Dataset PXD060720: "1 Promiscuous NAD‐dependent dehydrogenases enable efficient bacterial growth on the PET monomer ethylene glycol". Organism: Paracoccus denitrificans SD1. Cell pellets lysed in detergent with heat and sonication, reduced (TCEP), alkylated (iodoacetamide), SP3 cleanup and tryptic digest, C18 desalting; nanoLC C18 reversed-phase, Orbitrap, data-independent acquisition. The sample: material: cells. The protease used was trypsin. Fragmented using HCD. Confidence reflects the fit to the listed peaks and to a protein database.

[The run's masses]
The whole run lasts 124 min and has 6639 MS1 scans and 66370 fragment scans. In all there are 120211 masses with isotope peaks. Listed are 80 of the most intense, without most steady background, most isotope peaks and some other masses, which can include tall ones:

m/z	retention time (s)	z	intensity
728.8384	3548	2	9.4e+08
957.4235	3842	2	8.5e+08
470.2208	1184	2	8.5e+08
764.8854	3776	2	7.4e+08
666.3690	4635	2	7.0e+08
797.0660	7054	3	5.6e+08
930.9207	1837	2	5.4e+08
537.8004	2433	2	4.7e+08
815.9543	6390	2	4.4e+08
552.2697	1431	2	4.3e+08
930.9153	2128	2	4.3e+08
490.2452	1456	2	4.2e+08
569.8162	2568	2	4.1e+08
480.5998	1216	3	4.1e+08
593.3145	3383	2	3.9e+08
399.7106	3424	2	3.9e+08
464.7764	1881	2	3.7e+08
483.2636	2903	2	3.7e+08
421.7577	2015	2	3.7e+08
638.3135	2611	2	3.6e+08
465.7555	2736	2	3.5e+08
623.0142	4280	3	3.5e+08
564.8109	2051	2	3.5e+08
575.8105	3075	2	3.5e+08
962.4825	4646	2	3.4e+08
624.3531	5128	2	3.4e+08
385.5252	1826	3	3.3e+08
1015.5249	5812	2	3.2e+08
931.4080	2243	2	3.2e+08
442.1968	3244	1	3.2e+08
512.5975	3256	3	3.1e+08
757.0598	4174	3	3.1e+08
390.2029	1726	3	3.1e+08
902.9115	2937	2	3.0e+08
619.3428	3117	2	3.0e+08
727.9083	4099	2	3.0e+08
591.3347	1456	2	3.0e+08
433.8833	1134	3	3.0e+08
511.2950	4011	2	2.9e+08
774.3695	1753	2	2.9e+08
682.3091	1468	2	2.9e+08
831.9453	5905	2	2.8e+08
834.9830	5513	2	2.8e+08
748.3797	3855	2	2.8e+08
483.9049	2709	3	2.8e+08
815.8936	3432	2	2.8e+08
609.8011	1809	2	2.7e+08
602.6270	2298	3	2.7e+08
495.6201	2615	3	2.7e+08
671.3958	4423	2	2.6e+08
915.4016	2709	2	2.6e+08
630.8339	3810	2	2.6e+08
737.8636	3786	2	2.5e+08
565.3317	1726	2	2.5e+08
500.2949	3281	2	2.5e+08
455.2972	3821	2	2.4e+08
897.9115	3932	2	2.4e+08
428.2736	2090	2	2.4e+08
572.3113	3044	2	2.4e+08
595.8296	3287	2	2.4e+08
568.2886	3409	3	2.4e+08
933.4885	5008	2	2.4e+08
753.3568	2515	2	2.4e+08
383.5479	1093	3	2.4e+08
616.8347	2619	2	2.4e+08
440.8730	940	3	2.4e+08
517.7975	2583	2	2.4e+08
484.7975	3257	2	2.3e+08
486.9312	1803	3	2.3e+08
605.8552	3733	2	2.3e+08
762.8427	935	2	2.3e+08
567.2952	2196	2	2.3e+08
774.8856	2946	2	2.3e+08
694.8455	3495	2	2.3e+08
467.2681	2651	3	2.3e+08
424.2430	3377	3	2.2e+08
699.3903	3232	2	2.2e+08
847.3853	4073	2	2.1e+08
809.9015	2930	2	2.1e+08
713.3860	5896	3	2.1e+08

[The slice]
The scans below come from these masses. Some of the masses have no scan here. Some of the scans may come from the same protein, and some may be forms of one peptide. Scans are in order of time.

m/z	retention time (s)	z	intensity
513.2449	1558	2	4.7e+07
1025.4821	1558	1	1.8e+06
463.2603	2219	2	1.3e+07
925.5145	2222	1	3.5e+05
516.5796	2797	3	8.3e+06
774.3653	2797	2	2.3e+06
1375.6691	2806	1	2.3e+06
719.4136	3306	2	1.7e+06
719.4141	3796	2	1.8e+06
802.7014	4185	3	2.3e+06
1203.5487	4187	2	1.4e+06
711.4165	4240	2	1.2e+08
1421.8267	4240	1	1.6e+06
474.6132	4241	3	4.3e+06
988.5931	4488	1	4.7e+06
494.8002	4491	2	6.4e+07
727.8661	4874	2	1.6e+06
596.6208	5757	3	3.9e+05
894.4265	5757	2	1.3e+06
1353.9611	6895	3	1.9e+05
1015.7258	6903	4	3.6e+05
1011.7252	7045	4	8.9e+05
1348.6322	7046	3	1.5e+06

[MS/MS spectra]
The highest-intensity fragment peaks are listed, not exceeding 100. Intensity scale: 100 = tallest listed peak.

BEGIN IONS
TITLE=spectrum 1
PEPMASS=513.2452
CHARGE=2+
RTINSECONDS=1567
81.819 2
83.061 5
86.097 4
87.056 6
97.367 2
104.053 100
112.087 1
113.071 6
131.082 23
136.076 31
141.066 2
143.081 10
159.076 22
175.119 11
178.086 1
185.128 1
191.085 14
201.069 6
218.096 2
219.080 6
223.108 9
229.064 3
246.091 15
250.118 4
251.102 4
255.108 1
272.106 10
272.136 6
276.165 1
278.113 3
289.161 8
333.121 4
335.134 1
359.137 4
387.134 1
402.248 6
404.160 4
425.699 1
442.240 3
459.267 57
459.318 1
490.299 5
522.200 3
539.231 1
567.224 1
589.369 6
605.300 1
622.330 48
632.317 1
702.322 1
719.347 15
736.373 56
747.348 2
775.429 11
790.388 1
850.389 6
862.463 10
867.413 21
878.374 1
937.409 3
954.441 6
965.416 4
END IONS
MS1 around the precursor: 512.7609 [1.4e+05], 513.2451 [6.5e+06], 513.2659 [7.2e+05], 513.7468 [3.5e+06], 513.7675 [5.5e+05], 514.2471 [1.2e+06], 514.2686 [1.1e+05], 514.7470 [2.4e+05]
Peptide call: ASMNYGLNR, 0.99
Source protein: Isocitrate dehydrogenase [NADP] (Pden_2961, A1B6A1)
Assignments: 175.12 y1 +R, 289.16 y2 +N, 402.25 y3 +L, 459.27 y4 +G, 622.33 y5 +Y, 736.37 y6 +N, 867.41 y7 +M, 954.44 y8 +S, 159.08 b2 +AS, 404.16 b4 +MN, 567.22 b5 +Y, 272.14 y2-NH3, 442.24 y4-NH3, 605.30 y5-NH3, 719.35 y6-NH3, 850.39 y7-NH3, 425.70 y7-NH3(2+), 141.07 b2-H2O, 272.11 b3-H2O, 387.13 b4-NH3, 131.08 a2, 539.23 a5, 191.09 internal SM-CO, 201.07 internal SM-H2O, 218.10 internal MN-CO, 219.08 internal SM, 246.09 internal MN, 250.12 internal NY-CO, 278.11 internal NY, 333.12 internal SMN, 335.13 internal NYG, 86.10 Imm-L/I, 87.06 Imm-N, 104.05 Imm-M, 112.09 Imm-R-NH3, 136.08 Imm-Y

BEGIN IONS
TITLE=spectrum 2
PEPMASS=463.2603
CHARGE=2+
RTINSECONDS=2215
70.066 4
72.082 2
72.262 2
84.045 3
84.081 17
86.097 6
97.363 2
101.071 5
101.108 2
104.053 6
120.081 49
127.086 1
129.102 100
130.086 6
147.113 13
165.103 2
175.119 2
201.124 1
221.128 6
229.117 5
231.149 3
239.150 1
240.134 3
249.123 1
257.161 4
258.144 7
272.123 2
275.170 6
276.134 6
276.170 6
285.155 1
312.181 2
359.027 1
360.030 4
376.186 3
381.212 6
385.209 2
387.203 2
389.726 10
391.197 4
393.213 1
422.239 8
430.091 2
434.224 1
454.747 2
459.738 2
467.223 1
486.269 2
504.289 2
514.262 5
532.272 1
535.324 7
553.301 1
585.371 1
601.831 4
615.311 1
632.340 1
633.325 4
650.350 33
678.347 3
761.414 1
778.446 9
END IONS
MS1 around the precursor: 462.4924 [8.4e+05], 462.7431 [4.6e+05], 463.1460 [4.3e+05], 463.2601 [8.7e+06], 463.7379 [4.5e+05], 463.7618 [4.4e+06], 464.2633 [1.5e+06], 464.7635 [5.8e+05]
Peptide call: FKDLFQK, 0.99
Source protein: Isocitrate dehydrogenase [NADP] (Pden_2961, A1B6A1)
Assignments: 147.11 y1 +K, 275.17 y2 +Q, 422.24 y3 +F, 535.32 y4 +L, 650.35 y5 +D, 778.45 y6 +K, 389.73 y6(2+), 276.17 b2 +FK, 391.20 b3 +D, 129.10 y1-H2O, 130.09 y1-NH3, 257.16 y2-H2O, 258.14 y2-NH3, 632.34 y5-H2O, 633.33 y5-NH3, 761.41 y6-NH3, 381.21 y6-NH3(2+), 486.27 b4-H2O, 454.75 precursor-NH3(2+), 201.12 internal DL-CO, 229.12 internal DL, 276.13 internal FQ, 376.19 internal DLF, 84.05 Imm-Q-NH3, 84.08 Imm-K-NH3, 86.10 Imm-L/I, 101.07 Imm-Q, 101.11 Imm-K, 120.08 Imm-F

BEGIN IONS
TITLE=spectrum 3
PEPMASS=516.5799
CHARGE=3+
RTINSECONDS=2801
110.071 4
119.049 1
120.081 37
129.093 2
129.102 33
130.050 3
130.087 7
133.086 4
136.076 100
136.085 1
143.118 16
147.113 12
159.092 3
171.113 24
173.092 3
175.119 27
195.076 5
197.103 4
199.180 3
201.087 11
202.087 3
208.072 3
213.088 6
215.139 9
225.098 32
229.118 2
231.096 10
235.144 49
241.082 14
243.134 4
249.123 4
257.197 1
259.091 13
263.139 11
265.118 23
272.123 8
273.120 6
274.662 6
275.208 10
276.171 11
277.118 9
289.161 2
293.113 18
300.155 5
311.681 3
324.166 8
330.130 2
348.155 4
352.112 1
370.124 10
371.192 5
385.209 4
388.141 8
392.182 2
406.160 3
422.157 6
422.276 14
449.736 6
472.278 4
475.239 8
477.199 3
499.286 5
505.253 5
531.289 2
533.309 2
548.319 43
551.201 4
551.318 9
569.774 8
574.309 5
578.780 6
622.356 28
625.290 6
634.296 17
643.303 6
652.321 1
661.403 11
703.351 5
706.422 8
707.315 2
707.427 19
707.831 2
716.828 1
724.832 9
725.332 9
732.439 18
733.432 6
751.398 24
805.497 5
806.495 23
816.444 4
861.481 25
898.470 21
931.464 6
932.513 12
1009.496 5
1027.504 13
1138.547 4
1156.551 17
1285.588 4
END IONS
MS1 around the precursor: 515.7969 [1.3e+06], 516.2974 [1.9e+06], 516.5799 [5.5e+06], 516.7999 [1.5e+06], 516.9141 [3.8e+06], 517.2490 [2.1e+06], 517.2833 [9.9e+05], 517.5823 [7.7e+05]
Peptide call: VYEEEFEAEFKK, 0.99
Source protein: Isocitrate dehydrogenase [NADP] (Pden_2961, A1B6A1)
Assignments: 147.11 y1 +K, 275.21 y2 +K, 422.28 y3 +F, 551.32 y4 +E, 622.36 y5 +A, 311.68 y5(2+), 751.40 y6 +E, 898.47 y7 +F, 449.74 y7(2+), 1027.50 y8 +E, 1156.55 y9 +E, 578.78 y9(2+), 1285.59 y10 +E, 643.30 y10(2+), 724.83 y11(2+) +Y, 263.14 b2 +VY, 392.18 b3 +E, 129.10 y1-H2O, 130.09 y1-NH3, 257.20 y2-H2O, 533.31 y4-H2O, 1009.50 y8-H2O, 505.25 y8-H2O(2+), 1138.55 y9-H2O, 569.77 y9-H2O(2+), 634.30 y10-H2O(2+), 235.14 a2, 173.09 internal EA-CO, 201.09 internal EA, 231.10 internal EE-CO, 241.08 internal EE-H2O, 249.12 internal EF-CO, 259.09 internal EE, 265.12 internal YE-CO, 276.17 internal FK, 277.12 internal EF, 293.11 internal YE, 330.13 internal EAE, 348.16 internal FEA, 406.16 internal EEF, 422.16 internal YEE, 477.20 internal EFEA, 551.20 internal YEEE, 120.08 Imm-F, 136.08 Imm-Y, 725.33 y11(2+) M+1
Apparently also in the isolation window: LEDEKDLEVWNR, charge 3, m/z 515.92; its peaks: 175.12 y1, 243.13 b2, 289.16 y2, 475.24 y3, 574.31 y4, 703.35 y5, 931.46 y7

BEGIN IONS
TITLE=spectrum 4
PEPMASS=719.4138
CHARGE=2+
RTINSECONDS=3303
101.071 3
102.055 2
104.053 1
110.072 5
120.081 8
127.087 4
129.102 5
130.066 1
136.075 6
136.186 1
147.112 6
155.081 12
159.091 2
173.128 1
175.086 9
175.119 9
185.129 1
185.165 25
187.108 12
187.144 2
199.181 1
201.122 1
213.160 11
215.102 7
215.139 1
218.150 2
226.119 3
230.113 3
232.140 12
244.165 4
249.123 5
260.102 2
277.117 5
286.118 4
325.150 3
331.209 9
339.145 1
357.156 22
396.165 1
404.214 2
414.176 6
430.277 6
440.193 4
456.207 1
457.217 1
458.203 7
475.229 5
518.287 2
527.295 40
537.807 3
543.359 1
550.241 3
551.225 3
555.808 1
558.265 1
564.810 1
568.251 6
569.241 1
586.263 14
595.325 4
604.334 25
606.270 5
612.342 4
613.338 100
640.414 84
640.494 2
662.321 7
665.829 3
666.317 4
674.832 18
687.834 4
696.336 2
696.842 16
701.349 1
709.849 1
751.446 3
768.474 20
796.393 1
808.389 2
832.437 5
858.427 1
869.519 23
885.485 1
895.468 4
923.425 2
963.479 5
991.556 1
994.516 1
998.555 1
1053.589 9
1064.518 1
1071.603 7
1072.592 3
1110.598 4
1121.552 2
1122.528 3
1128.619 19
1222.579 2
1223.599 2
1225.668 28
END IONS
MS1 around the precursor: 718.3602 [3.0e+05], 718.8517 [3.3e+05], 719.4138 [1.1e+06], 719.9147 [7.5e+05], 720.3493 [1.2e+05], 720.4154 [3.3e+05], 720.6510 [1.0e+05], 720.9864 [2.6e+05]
Peptide call: LVPGW[+15.9949]TQPIVVGR, 0.90
Source protein: Isocitrate dehydrogenase [NADP] (Pden_2961, A1B6A1)
Assignments: 175.12 y1 +R, 232.14 y2 +G, 331.21 y3 +V, 430.28 y4 +V, 543.36 y5 +I, 640.41 y6 +P, 768.47 y7 +Q, 869.52 y8 +T, 1071.60 y9 +W[+15.9949], 1128.62 y10 +G, 564.81 y10(2+), 1225.67 y11 +P, 613.34 y11(2+), 213.16 b2 +LV, 895.47 b8, 751.45 y7-NH3, 1053.59 y9-H2O, 527.30 y9-H2O(2+), 1110.60 y10-H2O, 555.81 y10-H2O(2+), 604.33 y11-H2O(2+), 185.17 a2, 127.09 internal PG-CO, 155.08 internal PG, 226.12 internal QP, 230.11 internal TQ, 260.10 internal GW[+15.9949], 357.16 internal PGW[+15.9949], 458.20 internal PGW[+15.9949]T, 586.26 internal PGW[+15.9949]TQ, 101.07 Imm-Q, 159.09 Imm-W

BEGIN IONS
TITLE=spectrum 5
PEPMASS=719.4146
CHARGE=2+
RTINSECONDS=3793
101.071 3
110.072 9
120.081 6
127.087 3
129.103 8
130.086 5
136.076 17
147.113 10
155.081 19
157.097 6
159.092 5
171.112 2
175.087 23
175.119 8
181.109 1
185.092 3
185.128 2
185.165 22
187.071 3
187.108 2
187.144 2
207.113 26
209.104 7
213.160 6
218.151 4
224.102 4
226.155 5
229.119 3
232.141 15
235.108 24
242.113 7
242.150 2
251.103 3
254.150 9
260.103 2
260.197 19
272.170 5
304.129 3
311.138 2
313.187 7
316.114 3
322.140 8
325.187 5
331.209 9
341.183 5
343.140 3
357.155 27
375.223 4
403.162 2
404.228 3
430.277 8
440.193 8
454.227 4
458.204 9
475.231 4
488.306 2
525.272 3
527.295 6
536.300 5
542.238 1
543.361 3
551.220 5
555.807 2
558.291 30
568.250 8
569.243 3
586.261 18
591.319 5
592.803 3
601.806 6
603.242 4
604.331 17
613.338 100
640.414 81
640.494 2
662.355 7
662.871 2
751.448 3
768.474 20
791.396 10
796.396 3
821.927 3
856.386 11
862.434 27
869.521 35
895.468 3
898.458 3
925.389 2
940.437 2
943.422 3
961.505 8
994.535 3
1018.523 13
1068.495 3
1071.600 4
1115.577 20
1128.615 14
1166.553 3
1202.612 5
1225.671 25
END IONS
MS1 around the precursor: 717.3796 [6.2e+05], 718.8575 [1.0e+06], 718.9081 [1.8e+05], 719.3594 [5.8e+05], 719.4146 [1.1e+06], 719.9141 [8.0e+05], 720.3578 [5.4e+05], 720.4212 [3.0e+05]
The same precursor as scan 4, but 8 min later. Shared peaks include that scan's y5, y6, y7, y8, y9, y10, y11 and y11(2+).
Peptide call: LVPGW[+15.9949]TQPIVVGR, 0.90
Source protein: Isocitrate dehydrogenase [NADP] (Pden_2961, A1B6A1)
Assignments: 175.12 y1 +R, 232.14 y2 +G, 331.21 y3 +V, 430.28 y4 +V, 543.36 y5 +I, 640.41 y6 +P, 768.47 y7 +Q, 869.52 y8 +T, 1071.60 y9 +W[+15.9949], 536.30 y9(2+), 1128.62 y10 +G, 1225.67 y11 +P, 613.34 y11(2+), 662.87 y12(2+) +V, 213.16 b2 +LV, 895.47 b8, 751.45 y7-NH3, 527.30 y9-H2O(2+), 555.81 y10-H2O(2+), 604.33 y11-H2O(2+), 185.17 a2, 127.09 internal PG-CO, 129.10 internal VG-CO, 155.08 internal PG, 157.10 internal VG, 254.15 internal VPG, 260.10 internal GW[+15.9949], 304.13 internal W[+15.9949]T, 357.16 internal PGW[+15.9949], 458.20 internal PGW[+15.9949]T, 586.26 internal PGW[+15.9949]TQ, 101.07 Imm-Q, 159.09 Imm-W

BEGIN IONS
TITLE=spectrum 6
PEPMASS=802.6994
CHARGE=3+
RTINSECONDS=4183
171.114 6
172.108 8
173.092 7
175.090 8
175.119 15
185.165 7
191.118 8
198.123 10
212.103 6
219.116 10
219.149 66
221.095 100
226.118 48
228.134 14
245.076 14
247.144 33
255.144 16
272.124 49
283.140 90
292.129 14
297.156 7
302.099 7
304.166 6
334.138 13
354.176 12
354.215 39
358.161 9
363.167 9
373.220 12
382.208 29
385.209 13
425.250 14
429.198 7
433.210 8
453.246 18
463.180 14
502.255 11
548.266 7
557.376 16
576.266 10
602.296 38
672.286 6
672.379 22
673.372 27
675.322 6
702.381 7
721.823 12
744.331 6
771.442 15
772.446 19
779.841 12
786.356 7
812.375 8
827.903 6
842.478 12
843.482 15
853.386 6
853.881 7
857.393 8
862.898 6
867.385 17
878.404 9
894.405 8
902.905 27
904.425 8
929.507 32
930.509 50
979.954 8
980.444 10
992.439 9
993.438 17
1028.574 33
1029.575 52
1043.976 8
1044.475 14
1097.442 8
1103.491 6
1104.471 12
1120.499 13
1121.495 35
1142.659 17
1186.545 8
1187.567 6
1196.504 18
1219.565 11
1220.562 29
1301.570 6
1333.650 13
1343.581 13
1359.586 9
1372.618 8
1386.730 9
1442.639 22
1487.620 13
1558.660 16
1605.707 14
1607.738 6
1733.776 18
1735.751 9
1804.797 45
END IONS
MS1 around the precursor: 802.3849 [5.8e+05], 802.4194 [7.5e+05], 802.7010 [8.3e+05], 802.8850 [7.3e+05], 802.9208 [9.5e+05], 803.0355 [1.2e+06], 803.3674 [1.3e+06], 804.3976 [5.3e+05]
Peptide call: FVGEDGETIEHEVYQAPGAGVAM, 0.99
Source protein: Isocitrate dehydrogenase [NADP] (Pden_2961, A1B6A1)
Assignments: 221.10 y2 +AM, 602.30 y7, 247.14 b2 +FV, 304.17 b3 +G, 433.21 b4 +E, 1343.58 b12, 672.29 b12(2+), 1442.64 b13 +V, 721.82 b13(2+), 1605.71 b14 +Y, 1733.78 b15 +Q, 867.39 b15(2+), 1804.80 b16 +A, 902.91 b16(2+), 979.95 b18(2+) +PG, 1043.98 b20(2+) +AG, 827.90 y16-H2O(2+), 1121.50 y22-NH3(2+), 1196.50 b11-H2O, 894.41 b16-NH3(2+), 1120.50 b22-NH3(2+), 219.15 a2, 226.12 internal APG, 228.13 internal AGV, 283.14 internal PGAG, 297.16 internal QAP, 302.10 internal GED, 354.18 internal QAPG, 363.17 internal YQA, 382.21 internal PGAGV, 453.25 internal PGAGVA, 1044.48 b20(2+) M+1

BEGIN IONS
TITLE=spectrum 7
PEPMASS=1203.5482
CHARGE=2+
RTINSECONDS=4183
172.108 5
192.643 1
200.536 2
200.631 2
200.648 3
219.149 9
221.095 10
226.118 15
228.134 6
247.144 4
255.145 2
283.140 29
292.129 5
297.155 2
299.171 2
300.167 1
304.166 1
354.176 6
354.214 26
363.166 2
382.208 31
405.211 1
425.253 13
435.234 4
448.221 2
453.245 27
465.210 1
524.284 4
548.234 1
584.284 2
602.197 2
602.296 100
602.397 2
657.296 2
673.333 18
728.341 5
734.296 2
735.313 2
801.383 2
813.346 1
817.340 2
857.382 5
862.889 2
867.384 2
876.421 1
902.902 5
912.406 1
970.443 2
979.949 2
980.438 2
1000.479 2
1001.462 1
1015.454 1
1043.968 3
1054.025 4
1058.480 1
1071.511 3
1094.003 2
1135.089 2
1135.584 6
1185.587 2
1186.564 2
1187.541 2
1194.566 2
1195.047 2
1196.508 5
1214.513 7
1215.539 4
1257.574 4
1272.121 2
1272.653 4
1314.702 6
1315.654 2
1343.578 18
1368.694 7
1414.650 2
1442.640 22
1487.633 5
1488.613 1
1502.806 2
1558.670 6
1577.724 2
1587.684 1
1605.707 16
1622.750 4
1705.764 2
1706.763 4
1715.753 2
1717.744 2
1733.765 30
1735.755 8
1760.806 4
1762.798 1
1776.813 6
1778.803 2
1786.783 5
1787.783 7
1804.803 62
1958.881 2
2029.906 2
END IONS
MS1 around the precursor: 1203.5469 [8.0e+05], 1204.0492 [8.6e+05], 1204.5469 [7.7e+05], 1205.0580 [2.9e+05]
Same neutral mass as scan 6, in a different charge state and at about the same time. Recurring here: scan 6's b15, b15(2+), b16, b16(2+), b18(2+), b20(2+), y2 and y7.
Peptide call: FVGEDGETIEHEVYQAPGAGVAM, 0.99
Source protein: Isocitrate dehydrogenase [NADP] (Pden_2961, A1B6A1)
Assignments: 221.10 y2 +AM, 448.22 y5 +AGV, 602.30 y7 +PG, 673.33 y8 +A, 801.38 y9 +Q, 247.14 b2 +FV, 304.17 b3 +G, 548.23 b5 +ED, 734.30 b7 +GE, 1343.58 b12, 1442.64 b13 +V, 1605.71 b14 +Y, 1733.77 b15 +Q, 867.38 b15(2+), 1804.80 b16 +A, 902.90 b16(2+), 1958.88 b18 +PG, 979.95 b18(2+), 2029.91 b19 +A, 1015.45 b19(2+), 1043.97 b20(2+) +G, 817.34 b8-H2O, 1196.51 b11-H2O, 1587.68 b14-H2O, 1715.75 b15-H2O, 1786.78 b16-H2O, 1787.78 b16-NH3, 219.15 a2, 1414.65 a13, 1705.76 a15, 1776.81 a16, 1195.05 precursor-NH3(2+), 226.12 internal APG, 228.13 internal AGV, 283.14 internal PGAG, 292.13 internal YQ, 297.16 internal QAP, 299.17 internal AGVA, 354.18 internal QAPG, 363.17 internal YQA, 382.21 internal PGAGV, 453.25 internal PGAGVA, 1706.76 a15 M+1

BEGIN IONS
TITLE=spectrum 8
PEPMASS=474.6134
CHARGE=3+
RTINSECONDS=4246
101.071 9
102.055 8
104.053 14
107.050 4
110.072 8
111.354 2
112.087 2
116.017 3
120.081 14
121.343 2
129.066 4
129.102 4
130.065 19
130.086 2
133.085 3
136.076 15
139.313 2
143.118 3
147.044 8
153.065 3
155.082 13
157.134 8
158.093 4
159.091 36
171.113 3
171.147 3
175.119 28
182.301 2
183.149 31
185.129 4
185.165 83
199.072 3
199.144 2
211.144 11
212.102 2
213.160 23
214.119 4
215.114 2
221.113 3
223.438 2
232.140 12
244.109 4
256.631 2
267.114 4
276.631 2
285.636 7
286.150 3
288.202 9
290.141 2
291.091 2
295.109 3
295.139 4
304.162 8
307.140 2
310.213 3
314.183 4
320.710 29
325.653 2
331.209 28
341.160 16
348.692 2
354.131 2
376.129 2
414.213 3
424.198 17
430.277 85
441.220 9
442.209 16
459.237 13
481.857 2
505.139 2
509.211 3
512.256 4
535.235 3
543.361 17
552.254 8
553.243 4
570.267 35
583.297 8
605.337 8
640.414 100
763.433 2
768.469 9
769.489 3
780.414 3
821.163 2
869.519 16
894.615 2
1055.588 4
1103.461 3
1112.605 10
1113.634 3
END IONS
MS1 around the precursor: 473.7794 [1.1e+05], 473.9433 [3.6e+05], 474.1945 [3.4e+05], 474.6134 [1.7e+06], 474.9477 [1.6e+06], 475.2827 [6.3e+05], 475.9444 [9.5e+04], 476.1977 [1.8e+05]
Compared with scan 4, the neutral mass is about 15.99 Da lighter. Recurring here: scan 4's y1, y2, y3, y4, y5, y6, y7 and y8. Moved by the same mass, divided by the ion's charge: scan 4's y11(2+) to 605.34.
Peptide call: LVPGWTQPIVVGR, 0.99
Source protein: Isocitrate dehydrogenase [NADP] (Pden_2961, A1B6A1)
Assignments: 175.12 y1 +R, 232.14 y2 +G, 331.21 y3 +V, 430.28 y4 +V, 543.36 y5 +I, 640.41 y6 +P, 320.71 y6(2+), 768.47 y7 +Q, 869.52 y8 +T, 605.34 y11(2+) +PGW, 213.16 b2 +LV, 310.21 b3 +P, 158.09 y1-NH3, 215.11 y2-NH3, 314.18 y3-NH3, 185.17 a2, 155.08 internal PG, 171.15 internal VV-CO, 183.15 internal PI-CO, 199.14 internal VV, 211.14 internal PI, 244.11 internal GW, 341.16 internal PGW, 442.21 internal PGWT, 570.27 internal PGWTQ, 101.07 Imm-Q, 112.09 Imm-R-NH3, 159.09 Imm-W

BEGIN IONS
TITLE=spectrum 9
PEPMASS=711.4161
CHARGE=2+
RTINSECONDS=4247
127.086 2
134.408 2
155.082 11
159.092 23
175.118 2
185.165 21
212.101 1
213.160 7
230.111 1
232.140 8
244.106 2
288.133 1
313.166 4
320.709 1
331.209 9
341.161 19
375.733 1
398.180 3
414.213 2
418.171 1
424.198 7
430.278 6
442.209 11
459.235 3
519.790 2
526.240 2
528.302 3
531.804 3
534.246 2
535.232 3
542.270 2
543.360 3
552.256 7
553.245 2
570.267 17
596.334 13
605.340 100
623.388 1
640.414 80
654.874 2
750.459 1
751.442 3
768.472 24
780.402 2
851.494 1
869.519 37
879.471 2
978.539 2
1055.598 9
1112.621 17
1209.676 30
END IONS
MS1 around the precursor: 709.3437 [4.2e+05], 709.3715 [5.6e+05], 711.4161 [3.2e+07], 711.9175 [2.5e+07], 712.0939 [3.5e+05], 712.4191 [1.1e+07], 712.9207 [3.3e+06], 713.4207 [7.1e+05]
The same neutral mass as scan 8, in a different charge state and at about the same time. Recurring here: scan 8's y3, y4, y5, y6, y6(2+), y7, y8 and y11(2+).
Peptide call: LVPGWTQPIVVGR, 0.99
Source protein: Isocitrate dehydrogenase [NADP] (Pden_2961, A1B6A1)
Assignments: 175.12 y1 +R, 232.14 y2 +G, 331.21 y3 +V, 430.28 y4 +V, 543.36 y5 +I, 640.41 y6 +P, 320.71 y6(2+), 768.47 y7 +Q, 869.52 y8 +T, 1055.60 y9 +W, 528.30 y9(2+), 1112.62 y10 +G, 1209.68 y11 +P, 605.34 y11(2+), 654.87 y12(2+) +V, 213.16 b2 +LV, 879.47 b8, 623.39 y6-NH3, 751.44 y7-NH3, 519.79 y9-NH3(2+), 596.33 y11-H2O(2+), 185.17 a2, 127.09 internal PG-CO, 155.08 internal PG, 212.10 internal TQ-H2O, 230.11 internal TQ, 244.11 internal GW, 288.13 internal WT, 341.16 internal PGW, 442.21 internal PGWT, 570.27 internal PGWTQ, 159.09 Imm-W

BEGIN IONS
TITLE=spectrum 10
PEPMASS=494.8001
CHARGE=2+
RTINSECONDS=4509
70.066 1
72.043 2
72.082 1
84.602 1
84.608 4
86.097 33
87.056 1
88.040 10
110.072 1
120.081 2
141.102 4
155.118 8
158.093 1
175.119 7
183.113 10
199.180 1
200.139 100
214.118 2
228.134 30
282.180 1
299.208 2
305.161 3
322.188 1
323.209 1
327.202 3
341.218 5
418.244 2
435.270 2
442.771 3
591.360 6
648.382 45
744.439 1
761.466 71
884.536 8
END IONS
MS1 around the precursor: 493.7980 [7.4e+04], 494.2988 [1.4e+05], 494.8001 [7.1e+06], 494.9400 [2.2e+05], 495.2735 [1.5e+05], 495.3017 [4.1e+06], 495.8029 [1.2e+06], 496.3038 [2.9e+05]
Peptide call: NILGGVIFR, 0.99
Source protein: Isocitrate dehydrogenase [NADP] (Pden_2961, A1B6A1)
Assignments: 175.12 y1 +R, 322.19 y2 +F, 435.27 y3 +I, 591.36 y5 +GV, 648.38 y6 +G, 761.47 y7 +L, 228.13 b2 +NI, 341.22 b3 +L, 158.09 y1-NH3, 305.16 y2-NH3, 418.24 y3-NH3, 744.44 y7-NH3, 323.21 b3-H2O, 87.06 a1, 200.14 a2, 214.12 internal GGV, 327.20 internal LGGV, 72.08 Imm-V, 86.10 Imm-L/I, 120.08 Imm-F

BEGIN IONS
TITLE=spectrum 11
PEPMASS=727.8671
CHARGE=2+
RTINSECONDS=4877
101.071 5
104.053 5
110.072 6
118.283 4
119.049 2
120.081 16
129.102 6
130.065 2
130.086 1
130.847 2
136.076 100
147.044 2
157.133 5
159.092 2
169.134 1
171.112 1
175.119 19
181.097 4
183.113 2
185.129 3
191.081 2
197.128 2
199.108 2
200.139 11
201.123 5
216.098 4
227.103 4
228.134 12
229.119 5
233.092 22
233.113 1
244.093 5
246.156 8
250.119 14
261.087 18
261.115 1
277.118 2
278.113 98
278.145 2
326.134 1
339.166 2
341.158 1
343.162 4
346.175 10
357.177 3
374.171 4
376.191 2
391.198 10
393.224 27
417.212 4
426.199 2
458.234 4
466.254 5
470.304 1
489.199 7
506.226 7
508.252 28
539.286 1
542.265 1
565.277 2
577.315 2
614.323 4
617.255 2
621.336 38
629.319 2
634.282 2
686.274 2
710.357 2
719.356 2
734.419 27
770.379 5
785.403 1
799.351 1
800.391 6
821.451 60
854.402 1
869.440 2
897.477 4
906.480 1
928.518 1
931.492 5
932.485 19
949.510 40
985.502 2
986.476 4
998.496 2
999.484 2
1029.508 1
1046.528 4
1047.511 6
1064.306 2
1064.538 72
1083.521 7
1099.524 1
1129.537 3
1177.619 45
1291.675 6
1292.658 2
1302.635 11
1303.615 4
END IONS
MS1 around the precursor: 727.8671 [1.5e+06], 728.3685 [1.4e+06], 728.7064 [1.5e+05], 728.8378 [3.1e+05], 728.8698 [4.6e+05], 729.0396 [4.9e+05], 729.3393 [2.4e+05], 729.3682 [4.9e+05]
Peptide call: YNLDQSIIDFAR, 0.99
Source protein: Isocitrate dehydrogenase [NADP] (Pden_2961, A1B6A1)
Assignments: 175.12 y1 +R, 246.16 y2 +A, 393.22 y3 +F, 508.25 y4 +D, 621.34 y5 +I, 734.42 y6 +I, 821.45 y7 +S, 949.51 y8 +Q, 1064.54 y9 +D, 1177.62 y10 +L, 1291.68 y11 +N, 278.11 b2 +YN, 391.20 b3 +L, 506.23 b4 +D, 634.28 b5 +Q, 931.49 y8-H2O, 932.49 y8-NH3, 466.25 y8-H2O(2+), 1046.53 y9-H2O, 1047.51 y9-NH3, 261.09 b2-NH3, 374.17 b3-NH3, 489.20 b4-NH3, 617.26 b5-NH3, 250.12 a2, 719.36 precursor-NH3(2+), 183.11 internal SI-H2O, 200.14 internal NL-CO, 201.12 internal SI, 216.10 internal QS, 228.13 internal NL, 229.12 internal LD, 244.09 internal DQ, 343.16 internal NLD, 357.18 internal LDQ, 101.07 Imm-Q, 120.08 Imm-F, 136.08 Imm-Y

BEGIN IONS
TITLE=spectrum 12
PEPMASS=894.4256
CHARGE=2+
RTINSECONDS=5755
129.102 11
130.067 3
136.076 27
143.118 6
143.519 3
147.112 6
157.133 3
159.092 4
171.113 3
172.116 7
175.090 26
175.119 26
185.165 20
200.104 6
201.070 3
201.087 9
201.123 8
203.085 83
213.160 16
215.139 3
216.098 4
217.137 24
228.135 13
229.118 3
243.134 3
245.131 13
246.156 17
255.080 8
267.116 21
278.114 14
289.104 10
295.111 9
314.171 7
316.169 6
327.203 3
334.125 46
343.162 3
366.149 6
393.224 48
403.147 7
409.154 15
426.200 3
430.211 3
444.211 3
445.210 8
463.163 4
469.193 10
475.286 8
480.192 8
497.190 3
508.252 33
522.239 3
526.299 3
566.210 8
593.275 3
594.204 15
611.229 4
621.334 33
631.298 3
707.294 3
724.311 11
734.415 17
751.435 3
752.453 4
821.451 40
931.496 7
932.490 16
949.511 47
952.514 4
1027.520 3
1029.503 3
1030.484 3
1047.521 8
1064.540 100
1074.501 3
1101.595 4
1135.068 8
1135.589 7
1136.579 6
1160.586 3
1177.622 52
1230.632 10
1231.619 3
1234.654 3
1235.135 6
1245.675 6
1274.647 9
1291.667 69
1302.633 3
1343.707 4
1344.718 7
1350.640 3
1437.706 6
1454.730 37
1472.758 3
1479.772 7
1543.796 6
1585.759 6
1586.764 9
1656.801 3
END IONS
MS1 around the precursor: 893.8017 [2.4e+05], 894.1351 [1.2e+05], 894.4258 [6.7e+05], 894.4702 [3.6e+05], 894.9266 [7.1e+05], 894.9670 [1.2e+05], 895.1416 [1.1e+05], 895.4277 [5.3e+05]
Compared with scan 11, this peptide measures about 333.12 Da heavier. Shared peaks include that scan's y4, y5, y6, y7, y8, y9, y10 and y11. Shifted by that mass: that scan's b2 to 611.23 (b5 here), b3 to 724.31 (b6 here).
Peptide call: MAMYNLDQSIIDFAR, 0.99
Source protein: Isocitrate dehydrogenase [NADP] (Pden_2961, A1B6A1)
Assignments: 175.12 y1 +R, 246.16 y2 +A, 393.22 y3 +F, 508.25 y4 +D, 621.33 y5 +I, 734.42 y6 +I, 821.45 y7 +S, 949.51 y8 +Q, 1064.54 y9 +D, 1177.62 y10 +L, 1291.67 y11 +N, 1454.73 y12 +Y, 1585.76 y13 +M, 1656.80 y14 +A, 203.09 b2 +MA, 334.13 b3 +M, 497.19 b4 +Y, 611.23 b5 +N, 724.31 b6 +L, 931.50 y8-H2O, 932.49 y8-NH3, 1047.52 y9-NH3, 1160.59 y10-NH3, 1274.65 y11-NH3, 1437.71 y12-NH3, 594.20 b5-NH3, 707.29 b6-NH3, 175.09 a2, 469.19 a4, 201.12 internal SI, 216.10 internal QS, 228.14 internal NL, 229.12 internal LD, 267.12 internal MY-CO, 278.11 internal YN, 295.11 internal MY, 343.16 internal NLD, 366.15 internal AMY, 409.15 internal MYN, 444.21 internal LDQS, 480.19 internal AMYN, 522.24 internal MYNL, 136.08 Imm-Y, 1586.76 y13 M+1

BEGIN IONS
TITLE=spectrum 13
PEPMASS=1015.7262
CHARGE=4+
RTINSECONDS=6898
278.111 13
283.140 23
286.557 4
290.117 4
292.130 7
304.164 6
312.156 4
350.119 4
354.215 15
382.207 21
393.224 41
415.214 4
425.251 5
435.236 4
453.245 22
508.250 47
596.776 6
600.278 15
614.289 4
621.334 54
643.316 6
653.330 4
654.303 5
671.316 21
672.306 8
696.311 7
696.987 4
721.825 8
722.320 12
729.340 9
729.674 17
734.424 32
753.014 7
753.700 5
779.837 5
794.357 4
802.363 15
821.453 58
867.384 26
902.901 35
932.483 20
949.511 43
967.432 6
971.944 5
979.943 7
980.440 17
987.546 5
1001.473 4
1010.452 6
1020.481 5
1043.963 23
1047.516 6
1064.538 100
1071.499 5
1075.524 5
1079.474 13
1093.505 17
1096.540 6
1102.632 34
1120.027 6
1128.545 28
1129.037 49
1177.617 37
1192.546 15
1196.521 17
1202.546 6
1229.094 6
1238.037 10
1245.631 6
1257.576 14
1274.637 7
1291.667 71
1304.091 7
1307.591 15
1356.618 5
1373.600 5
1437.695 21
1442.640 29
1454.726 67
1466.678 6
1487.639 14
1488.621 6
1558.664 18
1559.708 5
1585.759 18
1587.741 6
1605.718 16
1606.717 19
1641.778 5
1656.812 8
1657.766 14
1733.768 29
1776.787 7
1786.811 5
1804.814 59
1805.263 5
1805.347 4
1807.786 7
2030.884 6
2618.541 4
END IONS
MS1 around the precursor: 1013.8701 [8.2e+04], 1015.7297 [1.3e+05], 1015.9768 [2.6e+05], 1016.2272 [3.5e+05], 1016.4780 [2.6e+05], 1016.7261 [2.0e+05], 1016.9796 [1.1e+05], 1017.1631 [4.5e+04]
Relative to scan 7, the neutral mass is about 1653.79 Da heavier. The peaks in common include that scan's b13, b14, b15, b15(2+), b16, b16(2+), b18(2+) and b20(2+).
Peptide call: FVGEDGETIEHEVYQAPGAGVAM[+15.9949]AMYNLDQSIIDFAR, 0.98
Source protein: Isocitrate dehydrogenase [NADP] (Pden_2961, A1B6A1)
Assignments: 393.22 y3 +FAR, 508.25 y4 +D, 621.33 y5 +I, 734.42 y6 +I, 821.45 y7 +S, 949.51 y8 +Q, 1064.54 y9 +D, 1177.62 y10 +L, 1291.67 y11 +N, 1454.73 y12 +Y, 1585.76 y13 +M, 1656.81 y14 +A, 1128.55 y21(2+), 304.16 b3 +FVG, 1442.64 b13, 721.83 b13(2+), 1605.72 b14 +Y, 1733.77 b15 +Q, 867.38 b15(2+), 1804.81 b16 +A, 902.90 b16(2+), 979.94 b18(2+) +PG, 1043.96 b20(2+) +AG, 1093.51 b21(2+) +V, 1129.04 b22(2+) +A, 1202.55 b23(2+) +M[+15.9949], 932.48 y8-NH3, 1047.52 y9-NH3, 1274.64 y11-NH3, 1437.70 y12-NH3, 1071.50 y20-NH3(2+), 1096.54 y21-CH4SO(2+), 1805.35 y33-H2O(2+), 1196.52 b11-H2O, 794.36 b14-H2O(2+), 1786.81 b16-H2O, 1120.03 b22-H2O(2+), 278.11 internal YN, 283.14 internal PGAG, 290.12 internal AM[+15.9949]A, 292.13 internal YQ, 350.12 internal M[+15.9949]AM, 382.21 internal PGAGV, 453.25 internal PGAGVA, 1606.72 b14 M+1

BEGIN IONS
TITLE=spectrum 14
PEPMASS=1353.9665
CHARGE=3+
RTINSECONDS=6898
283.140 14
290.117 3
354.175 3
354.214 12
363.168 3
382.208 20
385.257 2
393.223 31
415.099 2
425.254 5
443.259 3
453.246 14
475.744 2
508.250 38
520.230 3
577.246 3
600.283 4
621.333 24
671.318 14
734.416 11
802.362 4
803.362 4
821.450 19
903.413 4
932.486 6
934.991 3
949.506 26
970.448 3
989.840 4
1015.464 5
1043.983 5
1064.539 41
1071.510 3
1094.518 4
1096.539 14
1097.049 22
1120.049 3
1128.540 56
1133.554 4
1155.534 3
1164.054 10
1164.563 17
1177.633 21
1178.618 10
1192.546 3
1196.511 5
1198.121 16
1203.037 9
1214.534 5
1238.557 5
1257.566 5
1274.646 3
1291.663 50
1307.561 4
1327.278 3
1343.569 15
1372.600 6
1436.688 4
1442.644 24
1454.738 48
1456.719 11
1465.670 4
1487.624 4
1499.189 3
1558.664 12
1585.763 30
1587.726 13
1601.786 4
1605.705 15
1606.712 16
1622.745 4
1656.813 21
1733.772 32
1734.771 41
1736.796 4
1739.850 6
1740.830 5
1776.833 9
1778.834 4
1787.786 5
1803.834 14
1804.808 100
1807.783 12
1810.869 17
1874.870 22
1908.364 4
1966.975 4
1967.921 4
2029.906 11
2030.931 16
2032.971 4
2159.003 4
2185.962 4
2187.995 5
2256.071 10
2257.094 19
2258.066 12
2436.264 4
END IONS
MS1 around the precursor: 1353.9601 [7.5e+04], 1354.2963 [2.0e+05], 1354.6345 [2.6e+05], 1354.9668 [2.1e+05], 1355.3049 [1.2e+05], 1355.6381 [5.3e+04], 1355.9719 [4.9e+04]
Same neutral mass as scan 13, at another charge and at about the same time. The peaks in common include scan 13's y8, y9, y10, y11, y12, y13, y14 and y21(2+).
Peptide call: FVGEDGETIEHEVYQAPGAGVAM[+15.9949]AMYNLDQSIIDFAR, 0.99
Source protein: Isocitrate dehydrogenase [NADP] (Pden_2961, A1B6A1)
Assignments: 393.22 y3 +FAR, 508.25 y4 +D, 621.33 y5 +I, 734.42 y6 +I, 821.45 y7 +S, 949.51 y8 +Q, 1064.54 y9 +D, 1177.63 y10 +L, 1291.66 y11 +N, 1454.74 y12 +Y, 1585.76 y13 +M, 1656.81 y14 +A, 1803.83 y15 +M[+15.9949], 1874.87 y16 +A, 2030.93 y18 +GV, 2159.00 y20 +GA, 2256.07 y21 +P, 1128.54 y21(2+), 1164.05 y22(2+) +A, 1214.53 b11, 1343.57 b12 +E, 1442.64 b13 +V, 1605.71 b14 +Y, 803.36 b14(2+), 1733.77 b15 +Q, 1804.81 b16 +A, 2029.91 b19 +PGA, 1015.46 b19(2+), 1043.98 b20(2+) +G, 2185.96 b21 +V, 1776.83 b33(2+), 932.49 y8-NH3, 1274.65 y11-NH3, 1810.87 y16-CH4SO, 1966.98 y18-CH4SO, 1071.51 y20-NH3(2+), 1096.54 y21-CH4SO(2+), 1155.53 y22-NH3(2+), 1196.51 b11-H2O, 1787.79 b16-NH3, 283.14 internal PGAG, 290.12 internal AM[+15.9949]A, 354.18 internal QAPG, 363.17 internal YQA, 382.21 internal PGAGV, 453.25 internal PGAGVA, 1097.05 y21-CH4SO(2+) M+1, 1164.56 y22(2+) M+1, 1606.71 b14 M+1, 1734.77 b15 M+1

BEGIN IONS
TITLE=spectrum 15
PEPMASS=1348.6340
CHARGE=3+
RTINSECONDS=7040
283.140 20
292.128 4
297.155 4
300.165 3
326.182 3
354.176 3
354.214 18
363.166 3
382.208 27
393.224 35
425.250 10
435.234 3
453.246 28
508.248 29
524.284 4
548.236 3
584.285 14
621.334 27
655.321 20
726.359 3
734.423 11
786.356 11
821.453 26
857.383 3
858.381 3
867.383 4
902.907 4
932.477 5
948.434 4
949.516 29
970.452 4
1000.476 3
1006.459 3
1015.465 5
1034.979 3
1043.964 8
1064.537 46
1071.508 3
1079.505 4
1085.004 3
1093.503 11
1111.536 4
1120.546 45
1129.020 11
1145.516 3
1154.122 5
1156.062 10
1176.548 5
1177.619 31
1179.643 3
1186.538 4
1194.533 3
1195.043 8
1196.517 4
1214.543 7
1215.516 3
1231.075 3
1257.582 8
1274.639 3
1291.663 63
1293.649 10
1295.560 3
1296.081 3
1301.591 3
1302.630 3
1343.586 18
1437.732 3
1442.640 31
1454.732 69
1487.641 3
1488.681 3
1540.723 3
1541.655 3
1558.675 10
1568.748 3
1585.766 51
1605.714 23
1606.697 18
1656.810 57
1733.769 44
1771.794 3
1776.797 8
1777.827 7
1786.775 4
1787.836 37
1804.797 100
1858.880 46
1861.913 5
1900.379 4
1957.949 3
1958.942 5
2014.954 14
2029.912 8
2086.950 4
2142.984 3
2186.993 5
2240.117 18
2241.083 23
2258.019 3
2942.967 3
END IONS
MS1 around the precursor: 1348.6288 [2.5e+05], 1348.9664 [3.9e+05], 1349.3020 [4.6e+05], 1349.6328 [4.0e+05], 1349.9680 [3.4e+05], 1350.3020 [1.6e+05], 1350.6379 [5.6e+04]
Relative to scan 13, the neutral mass is about 16.00 Da lighter. Recurring here: scan 13's y7, y8, y9, y10, y11, y12, y13 and y14. Moved by the same mass, divided by the ion's charge: that scan's b23(2+) to 1194.53, y21(2+) to 1120.55.
Peptide call: FVGEDGETIEHEVYQAPGAGVAMAMYNLDQSIIDFAR, 0.99
Source protein: Isocitrate dehydrogenase [NADP] (Pden_2961, A1B6A1)
Assignments: 393.22 y3 +FAR, 508.25 y4 +D, 621.33 y5 +I, 734.42 y6 +I, 821.45 y7 +S, 949.52 y8 +Q, 1064.54 y9 +D, 1177.62 y10 +L, 1291.66 y11 +N, 1454.73 y12 +Y, 1585.77 y13 +M, 1656.81 y14 +A, 1787.84 y15 +M, 1858.88 y16 +A, 1957.95 y17 +V, 2014.95 y18 +G, 2240.12 y21 +PGA, 1120.55 y21(2+), 1156.06 y22(2+) +A, 548.24 b5, 948.43 b9, 1214.54 b11 +EH, 1343.59 b12 +E, 1442.64 b13 +V, 1605.71 b14 +Y, 1733.77 b15 +Q, 867.38 b15(2+), 1804.80 b16 +A, 902.91 b16(2+), 2029.91 b19 +PGA, 1015.47 b19(2+), 2086.95 b20 +G, 1043.96 b20(2+), 1093.50 b21(2+) +V, 1129.02 b22(2+) +A, 1194.53 b23(2+) +M, 1295.56 b25(2+) +AM, 932.48 y8-NH3, 1274.64 y11-NH3, 1568.75 y13-NH3, 1111.54 y21-H2O(2+), 1196.52 b11-H2O, 858.38 b15-H2O(2+), 1786.78 b16-H2O, 1006.46 b19-H2O(2+), 1034.98 b20-H2O(2+), 1085.00 b21-NH3(2+), 1186.54 a11, 1776.80 a16, 283.14 internal PGAG, 292.13 internal YQ, 297.16 internal QAP, 354.18 internal QAPG, 363.17 internal YQA, 382.21 internal PGAGV, 453.25 internal PGAGVA, 1195.04 b23(2+) M+1, 1958.94 y17 M+1

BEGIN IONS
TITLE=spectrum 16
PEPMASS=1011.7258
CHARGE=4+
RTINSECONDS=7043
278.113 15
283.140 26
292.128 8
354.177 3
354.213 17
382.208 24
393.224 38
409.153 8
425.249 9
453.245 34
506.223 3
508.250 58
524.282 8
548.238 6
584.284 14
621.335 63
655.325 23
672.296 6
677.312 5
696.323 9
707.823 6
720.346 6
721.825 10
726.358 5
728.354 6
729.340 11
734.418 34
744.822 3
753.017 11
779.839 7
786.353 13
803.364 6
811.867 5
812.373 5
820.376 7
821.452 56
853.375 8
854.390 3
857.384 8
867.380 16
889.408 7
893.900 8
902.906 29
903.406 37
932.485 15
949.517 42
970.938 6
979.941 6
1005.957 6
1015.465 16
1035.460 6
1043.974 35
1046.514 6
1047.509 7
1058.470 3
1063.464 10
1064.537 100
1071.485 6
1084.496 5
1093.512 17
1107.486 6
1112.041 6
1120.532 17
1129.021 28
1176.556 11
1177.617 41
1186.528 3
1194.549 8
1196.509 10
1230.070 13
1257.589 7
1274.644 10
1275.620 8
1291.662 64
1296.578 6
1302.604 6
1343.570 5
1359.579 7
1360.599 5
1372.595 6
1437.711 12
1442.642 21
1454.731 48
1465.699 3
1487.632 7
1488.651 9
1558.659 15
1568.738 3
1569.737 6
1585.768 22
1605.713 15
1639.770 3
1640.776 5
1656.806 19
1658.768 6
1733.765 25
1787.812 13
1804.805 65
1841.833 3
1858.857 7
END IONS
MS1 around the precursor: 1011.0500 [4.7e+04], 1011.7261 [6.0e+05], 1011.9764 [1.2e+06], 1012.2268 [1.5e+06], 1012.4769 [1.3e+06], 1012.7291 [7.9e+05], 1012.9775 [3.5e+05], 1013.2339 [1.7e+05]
The same neutral mass as scan 15, at another charge and at about the same time. Shared peaks include that scan's y9, y10, y11, y12, y13, y14, y16 and y21(2+).
Peptide call: FVGEDGETIEHEVYQAPGAGVAMAMYNLDQSIIDFAR, 0.99
Source protein: Isocitrate dehydrogenase [NADP] (Pden_2961, A1B6A1)
Assignments: 393.22 y3 +FAR, 508.25 y4 +D, 621.34 y5 +I, 734.42 y6 +I, 821.45 y7 +S, 949.52 y8 +Q, 1064.54 y9 +D, 1177.62 y10 +L, 1291.66 y11 +N, 1454.73 y12 +Y, 1585.77 y13 +M, 1656.81 y14 +A, 1858.86 y16 +AM, 1120.53 y21(2+), 548.24 b5, 1343.57 b12, 672.30 b12(2+), 1442.64 b13 +V, 721.83 b13(2+), 1605.71 b14 +Y, 803.36 b14(2+), 1733.77 b15 +Q, 867.38 b15(2+), 1804.81 b16 +A, 902.91 b16(2+), 979.94 b18(2+) +PG, 1015.47 b19(2+) +A, 1043.97 b20(2+) +G, 1093.51 b21(2+) +V, 1129.02 b22(2+) +A, 1194.55 b23(2+) +M, 1230.07 b24(2+) +A, 932.49 y8-NH3, 1046.51 y9-H2O, 1047.51 y9-NH3, 1274.64 y11-NH3, 1437.71 y12-NH3, 1568.74 y13-NH3, 1639.77 y14-NH3, 1841.83 y16-NH3, 1112.04 y21-NH3(2+), 1196.51 b11-H2O, 893.90 b16-H2O(2+), 970.94 b18-H2O(2+), 1035.46 b20-NH3(2+), 1084.50 b21-H2O(2+), 278.11 internal YN, 283.14 internal PGAG, 292.13 internal YQ, 354.18 internal QAPG, 382.21 internal PGAGV, 409.15 internal MYN, 453.25 internal PGAGVA, 506.22 internal YNLD, 903.41 b16(2+) M+1, 1569.74 y13-NH3 M+1, 1640.78 y14-NH3 M+1

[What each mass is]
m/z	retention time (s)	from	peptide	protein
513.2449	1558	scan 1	ASMNYGLNR	Isocitrate dehydrogenase [NADP] (A1B6A1)
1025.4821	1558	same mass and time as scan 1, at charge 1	ASMNYGLNR	Isocitrate dehydrogenase [NADP] (A1B6A1)
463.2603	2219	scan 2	FKDLFQK	Isocitrate dehydrogenase [NADP] (A1B6A1)
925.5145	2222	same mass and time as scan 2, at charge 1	FKDLFQK	Isocitrate dehydrogenase [NADP] (A1B6A1)
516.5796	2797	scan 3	VYEEEFEAEFKK	Isocitrate dehydrogenase [NADP] (A1B6A1)
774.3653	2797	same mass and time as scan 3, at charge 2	VYEEEFEAEFKK	Isocitrate dehydrogenase [NADP] (A1B6A1)
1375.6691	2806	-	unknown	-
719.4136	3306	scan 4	LVPGW[+15.9949]TQPIVVGR	Isocitrate dehydrogenase [NADP] (A1B6A1)
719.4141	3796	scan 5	LVPGW[+15.9949]TQPIVVGR	Isocitrate dehydrogenase [NADP] (A1B6A1)
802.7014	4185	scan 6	FVGEDGETIEHEVYQAPGAGVAM	Isocitrate dehydrogenase [NADP] (A1B6A1)
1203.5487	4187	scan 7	FVGEDGETIEHEVYQAPGAGVAM	Isocitrate dehydrogenase [NADP] (A1B6A1)
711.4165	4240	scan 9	LVPGWTQPIVVGR	Isocitrate dehydrogenase [NADP] (A1B6A1)
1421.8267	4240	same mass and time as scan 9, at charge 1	LVPGWTQPIVVGR	Isocitrate dehydrogenase [NADP] (A1B6A1)
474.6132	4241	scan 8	LVPGWTQPIVVGR	Isocitrate dehydrogenase [NADP] (A1B6A1)
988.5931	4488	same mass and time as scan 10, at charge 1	NILGGVIFR	Isocitrate dehydrogenase [NADP] (A1B6A1)
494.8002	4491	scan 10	NILGGVIFR	Isocitrate dehydrogenase [NADP] (A1B6A1)
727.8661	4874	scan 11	YNLDQSIIDFAR	Isocitrate dehydrogenase [NADP] (A1B6A1)
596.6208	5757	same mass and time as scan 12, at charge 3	MAMYNLDQSIIDFAR	Isocitrate dehydrogenase [NADP] (A1B6A1)
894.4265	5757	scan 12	MAMYNLDQSIIDFAR	Isocitrate dehydrogenase [NADP] (A1B6A1)
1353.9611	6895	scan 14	FVGEDGETIEHEVYQAPGAGVAM[+15.9949]AMYNLDQSIIDFAR	Isocitrate dehydrogenase [NADP] (A1B6A1)
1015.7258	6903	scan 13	FVGEDGETIEHEVYQAPGAGVAM[+15.9949]AMYNLDQSIIDFAR	Isocitrate dehydrogenase [NADP] (A1B6A1)
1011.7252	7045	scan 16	FVGEDGETIEHEVYQAPGAGVAMAMYNLDQSIIDFAR	Isocitrate dehydrogenase [NADP] (A1B6A1)
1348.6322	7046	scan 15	FVGEDGETIEHEVYQAPGAGVAMAMYNLDQSIIDFAR	Isocitrate dehydrogenase [NADP] (A1B6A1)

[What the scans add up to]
- Scans 1, 2, 3, 4, 5, 6, 7, 8, 9, 10, 11, 12, 13, 14, 15 and 16: 9 peptides of Isocitrate dehydrogenase [NADP] (Pden_2961, A1B6A1). These scans cover residues 101-109, 120-132, 156-201 and 221-239 of its 404 residues.